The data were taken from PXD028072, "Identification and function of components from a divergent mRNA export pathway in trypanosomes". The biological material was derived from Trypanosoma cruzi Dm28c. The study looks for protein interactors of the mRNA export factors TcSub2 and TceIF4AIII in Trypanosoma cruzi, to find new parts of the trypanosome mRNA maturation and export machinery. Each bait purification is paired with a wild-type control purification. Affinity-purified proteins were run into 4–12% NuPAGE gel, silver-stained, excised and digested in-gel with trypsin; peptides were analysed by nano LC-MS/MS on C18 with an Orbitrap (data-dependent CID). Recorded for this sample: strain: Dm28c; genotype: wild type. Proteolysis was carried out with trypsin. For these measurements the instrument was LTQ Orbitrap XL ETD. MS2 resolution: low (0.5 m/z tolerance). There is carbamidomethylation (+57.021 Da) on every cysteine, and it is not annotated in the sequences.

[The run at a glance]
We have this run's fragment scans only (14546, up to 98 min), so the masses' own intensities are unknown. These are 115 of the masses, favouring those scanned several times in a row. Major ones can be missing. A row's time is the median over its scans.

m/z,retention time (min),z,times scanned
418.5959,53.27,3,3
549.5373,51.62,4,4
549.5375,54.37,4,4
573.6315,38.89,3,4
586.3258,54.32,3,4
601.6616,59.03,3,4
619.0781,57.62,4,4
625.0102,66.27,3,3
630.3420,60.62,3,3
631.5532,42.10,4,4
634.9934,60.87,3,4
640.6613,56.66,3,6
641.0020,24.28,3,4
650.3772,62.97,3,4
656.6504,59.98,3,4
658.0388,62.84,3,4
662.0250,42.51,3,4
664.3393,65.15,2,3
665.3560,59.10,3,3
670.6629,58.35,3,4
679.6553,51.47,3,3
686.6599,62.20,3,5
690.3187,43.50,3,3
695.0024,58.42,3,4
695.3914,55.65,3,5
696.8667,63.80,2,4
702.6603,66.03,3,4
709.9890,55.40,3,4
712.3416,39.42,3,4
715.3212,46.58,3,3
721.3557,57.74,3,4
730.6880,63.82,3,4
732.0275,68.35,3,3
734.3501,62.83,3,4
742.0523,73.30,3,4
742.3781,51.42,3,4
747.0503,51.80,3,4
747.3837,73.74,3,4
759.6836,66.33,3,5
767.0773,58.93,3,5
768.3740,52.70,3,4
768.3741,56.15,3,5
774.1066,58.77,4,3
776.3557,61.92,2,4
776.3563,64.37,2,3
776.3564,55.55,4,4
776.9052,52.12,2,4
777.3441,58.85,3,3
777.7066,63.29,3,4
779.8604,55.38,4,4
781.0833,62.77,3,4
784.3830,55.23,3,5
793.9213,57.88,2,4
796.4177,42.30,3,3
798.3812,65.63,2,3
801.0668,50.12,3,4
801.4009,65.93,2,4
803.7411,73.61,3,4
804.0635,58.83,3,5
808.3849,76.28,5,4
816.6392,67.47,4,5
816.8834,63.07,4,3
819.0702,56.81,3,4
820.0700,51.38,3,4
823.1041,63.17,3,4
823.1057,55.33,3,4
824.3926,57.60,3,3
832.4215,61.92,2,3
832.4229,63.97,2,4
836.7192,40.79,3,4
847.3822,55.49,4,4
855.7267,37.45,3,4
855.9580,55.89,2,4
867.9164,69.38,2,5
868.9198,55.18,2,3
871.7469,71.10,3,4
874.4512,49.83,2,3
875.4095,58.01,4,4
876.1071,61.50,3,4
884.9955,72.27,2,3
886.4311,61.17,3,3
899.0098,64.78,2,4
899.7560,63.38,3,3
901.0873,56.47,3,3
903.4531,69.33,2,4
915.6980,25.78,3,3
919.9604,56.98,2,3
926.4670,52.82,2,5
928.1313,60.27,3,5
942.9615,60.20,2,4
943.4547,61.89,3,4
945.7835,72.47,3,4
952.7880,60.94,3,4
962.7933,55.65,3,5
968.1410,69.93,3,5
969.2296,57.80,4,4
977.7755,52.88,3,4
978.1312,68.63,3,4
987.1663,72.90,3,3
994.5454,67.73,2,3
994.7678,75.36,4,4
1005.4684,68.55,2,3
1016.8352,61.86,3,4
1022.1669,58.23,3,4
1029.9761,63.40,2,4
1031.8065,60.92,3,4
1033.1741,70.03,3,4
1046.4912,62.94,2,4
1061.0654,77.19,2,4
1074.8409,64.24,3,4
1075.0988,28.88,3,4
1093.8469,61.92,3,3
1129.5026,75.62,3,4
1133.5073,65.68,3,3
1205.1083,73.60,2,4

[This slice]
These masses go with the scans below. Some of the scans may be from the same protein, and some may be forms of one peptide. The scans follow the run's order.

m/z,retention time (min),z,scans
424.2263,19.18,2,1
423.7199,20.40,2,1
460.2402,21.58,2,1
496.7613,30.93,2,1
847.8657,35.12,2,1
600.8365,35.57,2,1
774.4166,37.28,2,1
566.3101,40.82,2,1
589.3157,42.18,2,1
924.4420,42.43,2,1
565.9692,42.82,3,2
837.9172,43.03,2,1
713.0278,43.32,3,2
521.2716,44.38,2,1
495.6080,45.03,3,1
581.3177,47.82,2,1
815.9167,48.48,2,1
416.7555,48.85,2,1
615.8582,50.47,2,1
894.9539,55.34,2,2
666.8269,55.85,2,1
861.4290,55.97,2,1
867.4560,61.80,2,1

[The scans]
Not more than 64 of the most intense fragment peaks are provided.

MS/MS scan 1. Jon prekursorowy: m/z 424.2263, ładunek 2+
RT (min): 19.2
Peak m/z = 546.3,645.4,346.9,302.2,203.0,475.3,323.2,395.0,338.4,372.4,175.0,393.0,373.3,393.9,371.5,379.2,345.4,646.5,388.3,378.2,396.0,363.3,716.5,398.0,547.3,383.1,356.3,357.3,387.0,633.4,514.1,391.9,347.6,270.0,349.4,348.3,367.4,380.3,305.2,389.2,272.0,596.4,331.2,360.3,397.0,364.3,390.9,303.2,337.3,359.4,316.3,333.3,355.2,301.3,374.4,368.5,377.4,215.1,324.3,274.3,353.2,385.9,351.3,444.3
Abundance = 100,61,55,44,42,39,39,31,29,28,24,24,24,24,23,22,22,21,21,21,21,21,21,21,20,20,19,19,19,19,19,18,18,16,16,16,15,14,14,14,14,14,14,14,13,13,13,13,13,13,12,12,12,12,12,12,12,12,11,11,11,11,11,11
Candidate: MAVAATQR
Match probability: 99%
Could also be: none in contention
Fragment matches:
303.2  y2
475.3  y4
546.3  y5
645.4  y6
323.2  y6(2+)
716.5  y7
203.0  b2
302.2  b3
444.3  b5
175.0  a2 or y1
547.3  y5 isotope
646.5  y6 isotope

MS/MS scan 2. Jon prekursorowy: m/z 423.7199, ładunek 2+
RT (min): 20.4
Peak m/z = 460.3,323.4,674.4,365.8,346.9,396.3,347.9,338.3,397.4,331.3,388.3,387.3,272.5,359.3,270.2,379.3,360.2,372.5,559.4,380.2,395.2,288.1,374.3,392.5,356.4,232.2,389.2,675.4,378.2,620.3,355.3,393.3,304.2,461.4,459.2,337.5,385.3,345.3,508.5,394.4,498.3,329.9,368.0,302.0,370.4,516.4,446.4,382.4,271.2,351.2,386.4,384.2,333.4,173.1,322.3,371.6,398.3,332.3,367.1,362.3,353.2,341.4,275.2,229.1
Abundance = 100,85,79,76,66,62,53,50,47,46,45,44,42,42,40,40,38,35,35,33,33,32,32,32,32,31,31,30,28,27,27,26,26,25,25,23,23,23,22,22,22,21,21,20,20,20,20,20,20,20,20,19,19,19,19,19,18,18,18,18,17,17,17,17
Candidate: ATDVEVGR
Match probability: 99%
Could also be: none in contention
Fragment matches:
232.2  y2
331.3  y3
460.3  y4
559.4  y5
674.4  y6
388.3  y7(2+)
173.1  b2
288.1  b3
387.3  b4
270.2  b3-H2O
498.3  b5-H2O
461.4  y4 isotope
675.4  y6 isotope

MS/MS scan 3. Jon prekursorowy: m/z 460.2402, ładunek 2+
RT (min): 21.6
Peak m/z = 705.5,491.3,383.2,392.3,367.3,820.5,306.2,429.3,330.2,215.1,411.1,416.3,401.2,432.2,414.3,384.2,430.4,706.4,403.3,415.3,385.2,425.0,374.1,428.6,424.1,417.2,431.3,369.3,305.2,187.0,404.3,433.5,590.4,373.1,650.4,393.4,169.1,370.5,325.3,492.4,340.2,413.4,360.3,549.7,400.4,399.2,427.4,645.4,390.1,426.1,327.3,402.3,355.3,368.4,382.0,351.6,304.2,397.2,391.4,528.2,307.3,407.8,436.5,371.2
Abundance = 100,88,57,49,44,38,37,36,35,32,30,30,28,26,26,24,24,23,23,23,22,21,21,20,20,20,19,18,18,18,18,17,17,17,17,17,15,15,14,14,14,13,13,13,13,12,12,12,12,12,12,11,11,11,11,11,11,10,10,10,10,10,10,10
Candidate: VDDVVSGTK
Match probability: 99%
Could also be: none in contention
Fragment matches:
305.2  y3
392.3  y4
491.3  y5
590.4  y6
705.5  y7
820.5  y8
215.1  b2
330.2  b3
429.3  b4
528.2  b5
187.0  a2
411.1  b4-H2O or y8(2+)
393.4  y4 isotope
492.4  y5 isotope
706.4  y7 isotope

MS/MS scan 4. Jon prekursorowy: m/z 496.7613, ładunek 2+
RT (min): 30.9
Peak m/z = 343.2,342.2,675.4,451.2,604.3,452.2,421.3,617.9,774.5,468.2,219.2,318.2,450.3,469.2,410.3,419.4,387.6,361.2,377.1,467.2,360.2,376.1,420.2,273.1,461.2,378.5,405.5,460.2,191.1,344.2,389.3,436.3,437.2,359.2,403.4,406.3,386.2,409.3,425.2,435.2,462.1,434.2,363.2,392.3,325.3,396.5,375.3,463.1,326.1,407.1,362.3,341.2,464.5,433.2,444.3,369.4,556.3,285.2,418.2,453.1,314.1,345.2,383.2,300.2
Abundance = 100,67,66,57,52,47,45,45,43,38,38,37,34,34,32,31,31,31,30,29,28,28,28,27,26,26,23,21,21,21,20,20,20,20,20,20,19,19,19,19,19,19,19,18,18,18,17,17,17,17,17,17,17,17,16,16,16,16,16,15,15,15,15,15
Candidate: FAVASDVQR
Match probability: 85%
Could also be: none in contention
Fragment matches:
604.3  y5
675.4  y6
774.5  y7
219.2  b2
318.2  b3
389.3  b4
285.2  y2-H2O
300.2  b3-H2O
191.1  a2

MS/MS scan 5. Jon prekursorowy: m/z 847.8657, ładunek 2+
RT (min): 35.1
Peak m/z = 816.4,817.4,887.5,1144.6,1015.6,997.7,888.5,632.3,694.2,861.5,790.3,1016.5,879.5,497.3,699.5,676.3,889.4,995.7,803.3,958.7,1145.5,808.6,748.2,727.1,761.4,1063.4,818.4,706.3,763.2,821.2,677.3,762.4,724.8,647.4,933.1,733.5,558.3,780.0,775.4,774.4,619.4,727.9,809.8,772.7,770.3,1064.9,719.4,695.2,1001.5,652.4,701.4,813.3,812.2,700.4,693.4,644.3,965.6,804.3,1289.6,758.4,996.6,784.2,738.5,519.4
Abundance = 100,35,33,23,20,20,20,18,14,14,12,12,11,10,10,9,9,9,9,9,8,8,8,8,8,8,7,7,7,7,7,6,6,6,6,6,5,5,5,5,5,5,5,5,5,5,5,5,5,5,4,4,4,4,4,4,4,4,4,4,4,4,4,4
Candidate: FGCSVEGAAPSPECAR
Match probability: 99%
Could also be: none in contention
Fragment matches:
632.3  y5
816.4  y7
887.5  y8
958.7  y9
1015.6  y10
1144.6  y11
808.6  b8
879.5  b9
1063.4  b11
1289.6  b13
701.4  y6-H2O
790.3  b8-H2O
861.5  b9-H2O
652.4  a6
817.4  y7 isotope
888.5  y8 isotope
1016.5  y10 isotope
1145.5  y11 isotope

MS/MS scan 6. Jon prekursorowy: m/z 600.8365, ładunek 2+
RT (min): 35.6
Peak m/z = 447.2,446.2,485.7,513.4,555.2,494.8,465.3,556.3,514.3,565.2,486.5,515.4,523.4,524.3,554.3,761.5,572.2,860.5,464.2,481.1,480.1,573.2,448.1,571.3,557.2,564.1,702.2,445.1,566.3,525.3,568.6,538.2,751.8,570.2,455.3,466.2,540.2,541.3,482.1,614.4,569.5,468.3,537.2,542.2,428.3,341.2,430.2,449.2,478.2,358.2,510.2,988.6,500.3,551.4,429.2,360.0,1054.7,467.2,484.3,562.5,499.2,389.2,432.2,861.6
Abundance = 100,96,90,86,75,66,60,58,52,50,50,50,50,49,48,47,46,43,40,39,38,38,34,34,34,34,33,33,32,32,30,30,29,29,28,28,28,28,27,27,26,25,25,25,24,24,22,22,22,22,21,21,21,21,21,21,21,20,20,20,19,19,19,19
Candidate: VLQVM[Oxidation]EPAAVK
Match probability: 99%
Could also be: none in contention
Fragment matches:
614.4  y6
761.5  y7
860.5  y8
988.6  y9
494.8  y9(2+)
551.4  y10(2+)
341.2  b3
1054.7  b10
468.3  y5-NH3
861.6  y8 isotope

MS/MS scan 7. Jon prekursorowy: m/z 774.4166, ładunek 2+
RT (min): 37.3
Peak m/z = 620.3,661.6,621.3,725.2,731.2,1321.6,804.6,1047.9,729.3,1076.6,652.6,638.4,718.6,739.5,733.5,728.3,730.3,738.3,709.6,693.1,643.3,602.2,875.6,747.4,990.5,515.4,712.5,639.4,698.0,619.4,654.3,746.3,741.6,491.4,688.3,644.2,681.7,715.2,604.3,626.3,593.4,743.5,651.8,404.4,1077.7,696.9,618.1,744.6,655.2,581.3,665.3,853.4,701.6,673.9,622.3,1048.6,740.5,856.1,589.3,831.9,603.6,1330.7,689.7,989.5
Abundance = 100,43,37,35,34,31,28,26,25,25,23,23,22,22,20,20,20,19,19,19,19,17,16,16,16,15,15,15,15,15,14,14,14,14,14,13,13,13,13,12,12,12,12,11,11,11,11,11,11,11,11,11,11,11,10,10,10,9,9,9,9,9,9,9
Candidate: LISGTSNAALSESVAK
Match probability: 99%
Could also be: none in contention
Fragment matches:
404.4  y4
620.3  y6
733.5  y7
804.6  y8
875.6  y9
989.5  y10
1076.6  y11
1321.6  y14
661.6  y14(2+)
1330.7  b14
621.3  y6 isotope
1077.7  y11 isotope

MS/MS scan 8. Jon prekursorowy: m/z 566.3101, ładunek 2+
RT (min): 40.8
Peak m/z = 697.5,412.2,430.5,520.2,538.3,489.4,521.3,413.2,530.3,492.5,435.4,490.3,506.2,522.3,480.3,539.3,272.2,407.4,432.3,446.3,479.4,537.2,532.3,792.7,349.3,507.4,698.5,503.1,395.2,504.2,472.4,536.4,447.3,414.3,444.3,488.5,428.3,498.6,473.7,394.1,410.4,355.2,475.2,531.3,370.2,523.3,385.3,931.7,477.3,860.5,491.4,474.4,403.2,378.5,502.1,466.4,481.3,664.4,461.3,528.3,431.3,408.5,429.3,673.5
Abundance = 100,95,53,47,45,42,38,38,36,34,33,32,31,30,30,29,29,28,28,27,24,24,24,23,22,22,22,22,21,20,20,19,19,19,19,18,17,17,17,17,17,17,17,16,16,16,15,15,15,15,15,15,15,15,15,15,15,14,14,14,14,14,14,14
Candidate: SLAYPSQLPR
Match probability: 98%
Could also be: none in contention
Fragment matches:
385.3  y3
697.5  y6
349.3  y6(2+)
931.7  y8
466.4  y8(2+)
435.4  b4
532.3  b5
272.2  b3 or y2
860.5  y7 or b8
698.5  y6 isotope

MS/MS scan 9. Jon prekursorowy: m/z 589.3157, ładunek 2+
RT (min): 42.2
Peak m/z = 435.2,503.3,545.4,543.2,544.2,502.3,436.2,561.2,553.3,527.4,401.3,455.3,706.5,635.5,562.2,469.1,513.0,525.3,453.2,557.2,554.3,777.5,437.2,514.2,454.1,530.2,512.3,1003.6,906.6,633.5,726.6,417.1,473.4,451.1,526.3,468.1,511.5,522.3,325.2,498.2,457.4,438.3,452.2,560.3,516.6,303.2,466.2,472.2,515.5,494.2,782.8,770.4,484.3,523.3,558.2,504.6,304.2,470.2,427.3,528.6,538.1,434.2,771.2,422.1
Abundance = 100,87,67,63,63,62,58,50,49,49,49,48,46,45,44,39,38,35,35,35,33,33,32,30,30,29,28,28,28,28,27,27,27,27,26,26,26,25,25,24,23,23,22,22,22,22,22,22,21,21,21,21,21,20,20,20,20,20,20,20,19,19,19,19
Candidate: TAVEAASM[Oxidation]ILR
Match probability: 99%
Could also be: none in contention
Fragment matches:
635.5  y5
706.5  y6
777.5  y7
906.6  y8
503.3  y9(2+)
401.3  b4
472.2  b5
1003.6  b10
525.3  b6-H2O

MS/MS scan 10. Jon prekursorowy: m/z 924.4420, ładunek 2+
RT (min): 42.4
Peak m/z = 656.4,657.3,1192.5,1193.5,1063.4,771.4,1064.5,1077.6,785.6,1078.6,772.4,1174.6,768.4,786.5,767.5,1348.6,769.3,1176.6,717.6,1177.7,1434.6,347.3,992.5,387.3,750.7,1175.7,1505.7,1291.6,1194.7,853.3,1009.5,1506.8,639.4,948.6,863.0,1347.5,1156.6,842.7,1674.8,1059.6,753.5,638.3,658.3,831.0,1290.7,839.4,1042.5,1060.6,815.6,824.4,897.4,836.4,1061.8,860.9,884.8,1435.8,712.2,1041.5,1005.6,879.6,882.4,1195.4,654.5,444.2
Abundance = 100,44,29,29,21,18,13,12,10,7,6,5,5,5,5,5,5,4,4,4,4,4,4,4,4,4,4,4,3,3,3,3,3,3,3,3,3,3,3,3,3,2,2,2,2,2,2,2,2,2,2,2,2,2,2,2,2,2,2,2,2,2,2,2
Candidate: SLAAASGNLYEDPPDATR
Match probability: 99%
Could also be: none in contention
Fragment matches:
347.3  y3
656.4  y6
771.4  y7
1063.4  y9
1176.6  y10
1290.7  y11
1434.6  y13
1505.7  y14
824.4  y16(2+)
785.6  b9
948.6  b10
1077.6  b11
1192.5  b12
444.2  y4-H2O
638.3  y6-H2O
639.4  y6-NH3
882.4  y8-H2O
767.5  b9-H2O
768.4  b9-NH3
1059.6  b11-H2O
1174.6  b12-H2O
657.3  y6 isotope
772.4  y7 isotope
786.5  b9 isotope
1064.5  y9 isotope
1078.6  b11 isotope
1506.8  y14 isotope

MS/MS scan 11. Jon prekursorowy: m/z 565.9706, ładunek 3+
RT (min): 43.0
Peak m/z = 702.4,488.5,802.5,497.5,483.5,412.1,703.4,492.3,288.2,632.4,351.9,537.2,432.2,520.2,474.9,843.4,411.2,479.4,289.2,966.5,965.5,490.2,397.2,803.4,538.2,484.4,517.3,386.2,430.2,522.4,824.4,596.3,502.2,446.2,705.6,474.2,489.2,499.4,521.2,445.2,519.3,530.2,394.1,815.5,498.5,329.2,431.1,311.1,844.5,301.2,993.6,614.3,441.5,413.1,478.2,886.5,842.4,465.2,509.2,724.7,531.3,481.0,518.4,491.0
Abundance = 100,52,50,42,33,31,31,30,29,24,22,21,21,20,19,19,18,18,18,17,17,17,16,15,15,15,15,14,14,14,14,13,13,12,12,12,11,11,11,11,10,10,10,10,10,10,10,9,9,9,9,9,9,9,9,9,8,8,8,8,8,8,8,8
Candidate: no confident match

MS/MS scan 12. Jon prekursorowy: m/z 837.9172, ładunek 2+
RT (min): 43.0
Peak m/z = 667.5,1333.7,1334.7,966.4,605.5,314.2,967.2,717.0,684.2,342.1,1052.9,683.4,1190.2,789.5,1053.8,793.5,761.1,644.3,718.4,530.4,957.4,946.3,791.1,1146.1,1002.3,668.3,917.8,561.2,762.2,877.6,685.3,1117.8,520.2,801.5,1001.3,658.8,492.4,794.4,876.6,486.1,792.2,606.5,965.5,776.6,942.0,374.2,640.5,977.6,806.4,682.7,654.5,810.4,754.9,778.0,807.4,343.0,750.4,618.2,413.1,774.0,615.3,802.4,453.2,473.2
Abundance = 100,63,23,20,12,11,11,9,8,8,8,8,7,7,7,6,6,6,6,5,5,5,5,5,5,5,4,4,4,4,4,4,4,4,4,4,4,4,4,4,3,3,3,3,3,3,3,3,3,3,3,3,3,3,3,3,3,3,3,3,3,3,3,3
Candidate: GAGGVPSGDTSAILESTR
Match probability: 99%
Could also be: none in contention
Fragment matches:
605.5  y5
718.4  y6
789.5  y7
876.6  y8
977.6  y9
1333.7  y13
667.5  y13(2+)
717.0  y14(2+)
774.0  y16(2+)
342.1  b5
957.4  b12
314.2  a5
606.5  y5 isotope
1334.7  y13 isotope

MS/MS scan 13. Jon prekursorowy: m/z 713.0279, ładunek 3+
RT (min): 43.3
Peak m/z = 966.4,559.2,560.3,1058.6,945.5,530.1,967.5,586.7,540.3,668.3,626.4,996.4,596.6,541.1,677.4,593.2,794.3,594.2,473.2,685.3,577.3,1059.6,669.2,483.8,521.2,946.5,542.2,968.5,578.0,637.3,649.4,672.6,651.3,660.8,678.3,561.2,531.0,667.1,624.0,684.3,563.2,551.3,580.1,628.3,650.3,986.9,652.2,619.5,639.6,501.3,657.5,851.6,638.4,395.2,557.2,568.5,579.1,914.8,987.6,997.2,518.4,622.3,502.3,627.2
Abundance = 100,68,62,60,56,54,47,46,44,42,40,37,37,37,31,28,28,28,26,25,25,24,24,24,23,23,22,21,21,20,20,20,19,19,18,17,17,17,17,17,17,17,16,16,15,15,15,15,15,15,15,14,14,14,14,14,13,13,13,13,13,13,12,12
Candidate: no confident match

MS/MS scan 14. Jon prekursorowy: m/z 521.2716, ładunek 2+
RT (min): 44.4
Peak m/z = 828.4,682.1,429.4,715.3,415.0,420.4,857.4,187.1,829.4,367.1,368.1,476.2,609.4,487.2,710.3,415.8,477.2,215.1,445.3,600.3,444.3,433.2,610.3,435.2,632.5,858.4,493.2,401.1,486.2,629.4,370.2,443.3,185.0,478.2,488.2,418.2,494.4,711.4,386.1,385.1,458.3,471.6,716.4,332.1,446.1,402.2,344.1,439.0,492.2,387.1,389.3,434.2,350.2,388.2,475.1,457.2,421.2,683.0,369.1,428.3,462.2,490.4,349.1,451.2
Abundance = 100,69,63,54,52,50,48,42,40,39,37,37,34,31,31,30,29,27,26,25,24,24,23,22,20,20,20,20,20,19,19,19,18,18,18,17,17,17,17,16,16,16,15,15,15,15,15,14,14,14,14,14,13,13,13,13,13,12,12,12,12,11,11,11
Candidate: ALFTGYVDR
Match probability: 99%
Could also be: none in contention
Fragment matches:
389.3  y3
609.4  y5
710.3  y6
857.4  y7
429.4  y7(2+)
185.0  b2
332.1  b3
433.2  b4
490.4  b5
711.4  y6 isotope
858.4  y7 isotope

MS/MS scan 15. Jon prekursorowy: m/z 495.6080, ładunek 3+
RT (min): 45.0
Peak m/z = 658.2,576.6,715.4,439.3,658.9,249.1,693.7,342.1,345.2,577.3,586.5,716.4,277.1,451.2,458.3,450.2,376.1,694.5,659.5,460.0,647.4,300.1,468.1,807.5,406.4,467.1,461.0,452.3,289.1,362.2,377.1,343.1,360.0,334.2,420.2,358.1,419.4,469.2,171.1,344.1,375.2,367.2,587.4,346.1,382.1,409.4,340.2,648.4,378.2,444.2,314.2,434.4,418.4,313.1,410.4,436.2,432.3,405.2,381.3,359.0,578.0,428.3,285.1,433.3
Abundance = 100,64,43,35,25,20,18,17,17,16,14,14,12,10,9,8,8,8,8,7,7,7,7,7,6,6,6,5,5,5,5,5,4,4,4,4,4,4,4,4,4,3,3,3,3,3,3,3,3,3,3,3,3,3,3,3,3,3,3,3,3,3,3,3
Candidate: VGVGHHKGYVIYR
Match probability: 25%
Could also be: none in contention
Fragment matches:
451.2  y3
693.7  y12(2+)
313.1  b4
450.2  b5
715.4  b7
716.4  b7 isotope

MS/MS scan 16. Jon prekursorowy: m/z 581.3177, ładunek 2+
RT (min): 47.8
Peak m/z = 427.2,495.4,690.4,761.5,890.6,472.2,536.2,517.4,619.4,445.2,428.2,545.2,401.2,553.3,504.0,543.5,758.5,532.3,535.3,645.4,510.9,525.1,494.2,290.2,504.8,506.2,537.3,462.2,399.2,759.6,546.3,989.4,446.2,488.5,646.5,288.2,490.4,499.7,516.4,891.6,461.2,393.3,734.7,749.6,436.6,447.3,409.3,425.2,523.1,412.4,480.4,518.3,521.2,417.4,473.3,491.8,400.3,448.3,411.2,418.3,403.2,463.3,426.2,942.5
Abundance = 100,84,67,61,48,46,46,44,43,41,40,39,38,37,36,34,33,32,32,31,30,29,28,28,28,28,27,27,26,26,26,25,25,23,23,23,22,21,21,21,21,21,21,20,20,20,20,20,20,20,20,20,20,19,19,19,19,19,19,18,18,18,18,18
Relative to scan 9, this peptide measures about 16.00 Da lighter. Shared peaks include scan 9's b5. Moved by the same mass, divided by the ion's charge: that scan's y5 to 619.4, y6 to 690.4, y7 to 761.5, y8 to 890.6, y9(2+) to 495.4.
Candidate: TAVEAASMILR
Match probability: 99%
Could also be: none in contention
Fragment matches:
288.2  y2
532.3  y4
619.4  y5
690.4  y6
761.5  y7
890.6  y8
989.4  y9
495.4  y9(2+)
472.2  b5
401.2  b4 or y3
473.3  b5 isotope
891.6  y8 isotope

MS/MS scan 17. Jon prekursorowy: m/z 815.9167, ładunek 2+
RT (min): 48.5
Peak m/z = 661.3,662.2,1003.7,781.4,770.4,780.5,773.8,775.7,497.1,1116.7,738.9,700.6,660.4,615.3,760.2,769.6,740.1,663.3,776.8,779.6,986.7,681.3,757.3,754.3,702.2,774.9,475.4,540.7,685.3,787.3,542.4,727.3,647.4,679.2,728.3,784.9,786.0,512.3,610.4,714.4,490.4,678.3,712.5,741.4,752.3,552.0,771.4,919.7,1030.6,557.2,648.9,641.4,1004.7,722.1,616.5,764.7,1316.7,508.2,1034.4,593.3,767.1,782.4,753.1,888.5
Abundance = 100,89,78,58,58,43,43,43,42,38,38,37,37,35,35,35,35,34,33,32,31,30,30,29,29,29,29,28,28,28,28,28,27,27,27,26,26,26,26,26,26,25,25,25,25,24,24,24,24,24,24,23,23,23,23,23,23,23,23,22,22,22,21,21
Candidate: ATAAAEIDDLNAQLSK
Match probability: 99%
Could also be: none in contention
Fragment matches:
475.4  y4
660.4  y6
888.5  y8
1003.7  y9
1116.7  y10
1316.7  y12
780.5  y15(2+)
610.4  b7-H2O
1004.7  y9 isotope

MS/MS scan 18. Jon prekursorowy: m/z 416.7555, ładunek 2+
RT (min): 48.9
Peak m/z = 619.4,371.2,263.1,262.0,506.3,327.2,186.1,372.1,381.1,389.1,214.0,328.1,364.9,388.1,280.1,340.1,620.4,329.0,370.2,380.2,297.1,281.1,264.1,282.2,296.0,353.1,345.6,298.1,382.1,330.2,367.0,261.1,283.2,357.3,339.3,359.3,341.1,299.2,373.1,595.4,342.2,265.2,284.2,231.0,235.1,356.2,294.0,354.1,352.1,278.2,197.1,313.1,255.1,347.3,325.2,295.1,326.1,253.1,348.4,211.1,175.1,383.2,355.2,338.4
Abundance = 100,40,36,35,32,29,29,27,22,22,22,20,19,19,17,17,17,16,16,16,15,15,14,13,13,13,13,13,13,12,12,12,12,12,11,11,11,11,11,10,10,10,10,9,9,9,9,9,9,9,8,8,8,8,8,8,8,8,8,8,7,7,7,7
Candidate: NVLFALR
Match probability: 90%
Could also be: none in contention
Fragment matches:
175.1  y1
359.3  y3
506.3  y4
619.4  y5
214.0  b2
327.2  b3
197.1  b2-NH3
186.1  a2
620.4  y5 isotope

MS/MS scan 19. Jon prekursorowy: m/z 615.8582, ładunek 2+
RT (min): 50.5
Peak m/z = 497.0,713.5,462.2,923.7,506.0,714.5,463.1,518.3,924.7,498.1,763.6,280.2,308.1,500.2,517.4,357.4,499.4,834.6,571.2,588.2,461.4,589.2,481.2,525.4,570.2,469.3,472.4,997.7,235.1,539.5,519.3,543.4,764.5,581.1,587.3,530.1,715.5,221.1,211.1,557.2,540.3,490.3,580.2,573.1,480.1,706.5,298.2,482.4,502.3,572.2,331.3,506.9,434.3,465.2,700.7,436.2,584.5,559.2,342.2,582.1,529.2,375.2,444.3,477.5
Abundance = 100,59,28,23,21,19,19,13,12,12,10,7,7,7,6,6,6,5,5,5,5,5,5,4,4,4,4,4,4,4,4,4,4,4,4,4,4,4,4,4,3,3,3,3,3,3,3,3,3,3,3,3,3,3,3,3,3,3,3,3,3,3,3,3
Candidate: YGSPIPVSVLAK
Match probability: 90%
Could also be: none in contention
Fragment matches:
331.3  y3
517.4  y5
713.5  y7
923.7  y9
462.2  y9(2+)
506.0  y10(2+)
221.1  b2
308.1  b3
518.3  b5
499.4  y5-H2O
497.0  y10-H2O(2+)
280.2  a3
490.3  a5
519.3  b5 isotope
924.7  y9 isotope

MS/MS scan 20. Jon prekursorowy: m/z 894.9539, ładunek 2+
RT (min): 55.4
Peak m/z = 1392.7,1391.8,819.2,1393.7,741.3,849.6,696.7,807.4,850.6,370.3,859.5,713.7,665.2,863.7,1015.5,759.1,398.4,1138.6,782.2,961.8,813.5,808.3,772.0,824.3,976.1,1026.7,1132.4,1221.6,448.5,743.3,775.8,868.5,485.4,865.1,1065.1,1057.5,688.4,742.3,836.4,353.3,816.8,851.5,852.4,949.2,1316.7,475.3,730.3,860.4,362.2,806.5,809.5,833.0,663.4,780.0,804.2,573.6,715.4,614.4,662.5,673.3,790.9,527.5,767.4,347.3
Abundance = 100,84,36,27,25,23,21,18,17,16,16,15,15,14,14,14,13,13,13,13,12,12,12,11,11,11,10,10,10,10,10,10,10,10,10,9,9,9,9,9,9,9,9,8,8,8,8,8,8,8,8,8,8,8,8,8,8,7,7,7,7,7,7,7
Candidate: LGGAVPDEQFITDVAEK
Match probability: 90%
Could also be: none in contention
Fragment matches:
347.3  y3
662.5  y6
1391.8  y12
696.7  y12(2+)
398.4  b5
849.6  b9-H2O
370.3  a5
850.6  b9-H2O isotope

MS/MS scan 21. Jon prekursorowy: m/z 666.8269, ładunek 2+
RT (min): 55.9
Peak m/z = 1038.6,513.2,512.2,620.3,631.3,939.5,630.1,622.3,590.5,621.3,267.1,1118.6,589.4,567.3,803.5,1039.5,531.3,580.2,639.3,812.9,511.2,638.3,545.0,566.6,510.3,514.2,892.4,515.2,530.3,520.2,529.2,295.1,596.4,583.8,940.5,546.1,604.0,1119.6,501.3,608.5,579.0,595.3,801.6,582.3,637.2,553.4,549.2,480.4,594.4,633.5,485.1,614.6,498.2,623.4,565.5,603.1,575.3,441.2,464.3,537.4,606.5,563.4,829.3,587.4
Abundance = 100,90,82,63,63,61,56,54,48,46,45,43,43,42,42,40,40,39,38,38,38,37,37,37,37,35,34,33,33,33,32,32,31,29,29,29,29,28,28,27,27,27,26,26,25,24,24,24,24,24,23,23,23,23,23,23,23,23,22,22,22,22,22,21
Candidate: FFVGDVTGFESK
Match probability: 90%
Could also be: none in contention
Fragment matches:
510.3  y4
567.3  y5
939.5  y9
1038.6  y10
295.1  b2
267.1  a2
549.2  y5-H2O or b5-NH3
940.5  y9 isotope
1039.5  y10 isotope

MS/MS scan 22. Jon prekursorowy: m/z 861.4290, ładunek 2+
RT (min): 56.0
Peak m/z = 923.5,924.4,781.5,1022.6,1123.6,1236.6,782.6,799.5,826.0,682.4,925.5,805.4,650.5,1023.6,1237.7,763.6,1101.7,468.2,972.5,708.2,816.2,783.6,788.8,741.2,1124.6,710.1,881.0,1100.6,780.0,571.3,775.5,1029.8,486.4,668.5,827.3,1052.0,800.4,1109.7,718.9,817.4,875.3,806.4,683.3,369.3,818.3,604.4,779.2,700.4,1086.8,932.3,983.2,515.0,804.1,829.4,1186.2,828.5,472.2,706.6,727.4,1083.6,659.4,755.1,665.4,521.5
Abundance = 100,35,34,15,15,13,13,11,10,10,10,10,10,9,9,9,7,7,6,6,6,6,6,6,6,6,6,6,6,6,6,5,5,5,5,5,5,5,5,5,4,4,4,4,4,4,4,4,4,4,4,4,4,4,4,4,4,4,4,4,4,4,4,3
Candidate: ADVTVLTVPNCFTER
Match probability: 99%
Could also be: none in contention
Fragment matches:
923.5  y7
1022.6  y8
1123.6  y9
1236.6  y10
718.9  y12(2+)
826.0  y14(2+)
486.4  b5
700.4  b7
799.5  b8
369.3  b4-H2O
468.2  b5-H2O
682.4  b7-H2O
781.5  b8-H2O
571.3  a6
683.3  b7-H2O isotope
782.6  b8-H2O isotope
800.4  b8 isotope
924.4  y7 isotope
1023.6  y8 isotope
1124.6  y9 isotope
1237.7  y10 isotope

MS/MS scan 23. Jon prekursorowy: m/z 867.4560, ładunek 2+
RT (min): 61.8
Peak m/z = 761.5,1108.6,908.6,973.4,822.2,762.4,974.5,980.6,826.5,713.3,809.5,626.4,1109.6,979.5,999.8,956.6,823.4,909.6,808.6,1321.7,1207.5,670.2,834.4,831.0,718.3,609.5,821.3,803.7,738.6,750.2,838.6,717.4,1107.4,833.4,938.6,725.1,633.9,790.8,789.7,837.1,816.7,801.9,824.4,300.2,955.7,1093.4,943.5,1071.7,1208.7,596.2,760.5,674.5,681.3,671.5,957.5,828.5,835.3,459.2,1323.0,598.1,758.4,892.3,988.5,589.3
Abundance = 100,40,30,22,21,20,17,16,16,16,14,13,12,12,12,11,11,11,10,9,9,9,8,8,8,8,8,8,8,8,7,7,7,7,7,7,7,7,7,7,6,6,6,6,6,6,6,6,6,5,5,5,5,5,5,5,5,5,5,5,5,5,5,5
Candidate: DALLNVEAFPSSTITR
Match probability: 99%
Could also be: none in contention
Fragment matches:
761.5  y7
908.6  y8
979.5  y9
1108.6  y10
1207.5  y11
1321.7  y12
300.2  b3
626.4  b6
826.5  b8
973.4  b9
609.5  b6-NH3
809.5  b8-NH3
956.6  b9-NH3
762.4  y7 isotope
909.6  y8 isotope
957.5  b9-NH3 isotope
974.5  b9 isotope
1109.6  y10 isotope
1208.7  y11 isotope

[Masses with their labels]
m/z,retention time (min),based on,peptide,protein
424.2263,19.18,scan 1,MAVAATQR,T-complex protein 1 subunit gamma (V5BNS0)
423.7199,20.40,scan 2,ATDVEVGR,Proteasome subunit alpha type (A0A7J6Y2Z0)
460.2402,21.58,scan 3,VDDVVSGTK,T-complex protein 1 subunit gamma (V5BNS0)
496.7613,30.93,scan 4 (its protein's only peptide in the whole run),FAVASDVQR,Trifunctional enzyme alpha subunit (V5B7W6) (rests on one peptide)
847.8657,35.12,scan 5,FGCSVEGAAPSPECAR,Membrane-bound acid phosphatase (V5BL75)
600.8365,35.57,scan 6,VLQVM[Oxidation]EPAAVK,T-complex protein 1 subunit gamma (V5BNS0)
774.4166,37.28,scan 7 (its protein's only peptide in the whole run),LISGTSNAALSESVAK,ribose-phosphate diphosphokinase (V5DQE3) (rests on one peptide)
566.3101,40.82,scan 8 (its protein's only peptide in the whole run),SLAYPSQLPR,Uncharacterized protein (V5DT29) (rests on one peptide)
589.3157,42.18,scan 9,TAVEAASM[Oxidation]ILR,T-complex protein 1 subunit gamma (V5BNS0)
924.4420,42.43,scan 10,SLAAASGNLYEDPPDATR,propanoyl-CoA C-acyltransferase (V5ARP0)
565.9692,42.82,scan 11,unknown,-
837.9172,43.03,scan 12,GAGGVPSGDTSAILESTR,Uncharacterized protein (V5BJ36)
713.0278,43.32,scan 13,unknown,-
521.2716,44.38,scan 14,ALFTGYVDR,Uncharacterized protein (V5BJ36)
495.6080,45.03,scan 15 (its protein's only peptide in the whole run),VGVGHHKGYVIYR (only a guess),"Uncharacterized protein (A0A2V2XQX9), if the peptide is right (rests on one peptide)"
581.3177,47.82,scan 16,TAVEAASMILR,T-complex protein 1 subunit gamma (V5BNS0)
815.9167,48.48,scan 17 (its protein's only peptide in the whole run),ATAAAEIDDLNAQLSK,Basal body component (V5B9Q6) (rests on one peptide)
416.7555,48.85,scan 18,NVLFALR,Uncharacterized protein (V5BJ36)
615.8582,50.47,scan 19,YGSPIPVSVLAK,Proteasome subunit alpha type (A0A7J6Y2Z0)
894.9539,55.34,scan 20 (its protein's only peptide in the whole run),LGGAVPDEQFITDVAEK,Phosphatidylinositol-4-phosphate 5-kinase (V5DTY1) (rests on one peptide)
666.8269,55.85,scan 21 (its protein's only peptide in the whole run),FFVGDVTGFESK,Putative calpain-like cysteine peptidase (A0A2V2VH45) (rests on one peptide)
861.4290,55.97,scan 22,ADVTVLTVPNCFTER,Uncharacterized protein (V5BJ36)
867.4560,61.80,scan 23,DALLNVEAFPSSTITR,Membrane-bound acid phosphatase (V5BL75)

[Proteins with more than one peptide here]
- Scans 1, 3, 6, 9 and 16: 4 peptides of T-complex protein 1 subunit gamma (TCDM_05217, V5BNS0). These scans cover residues 176-183, 494-504 and 510-529 of its 555 residues.
- Scans 2 and 19: 2 peptides of Proteasome subunit alpha type (ECC02_005939, A0A7J6Y2Z0). These scans cover residues 102-113 and 216-223 of its 250 residues.
- Scans 5 and 23: 2 peptides of Membrane-bound acid phosphatase (TCDM_06401, V5BL75). These scans cover residues 146-161 and 408-423 of its 472 residues.
- Scans 12, 14, 18 and 22: 4 peptides of Uncharacterized protein (TCDM_05355, V5BJ36). These scans cover residues 26-34, 133-154 and 300-317 of its 488 residues.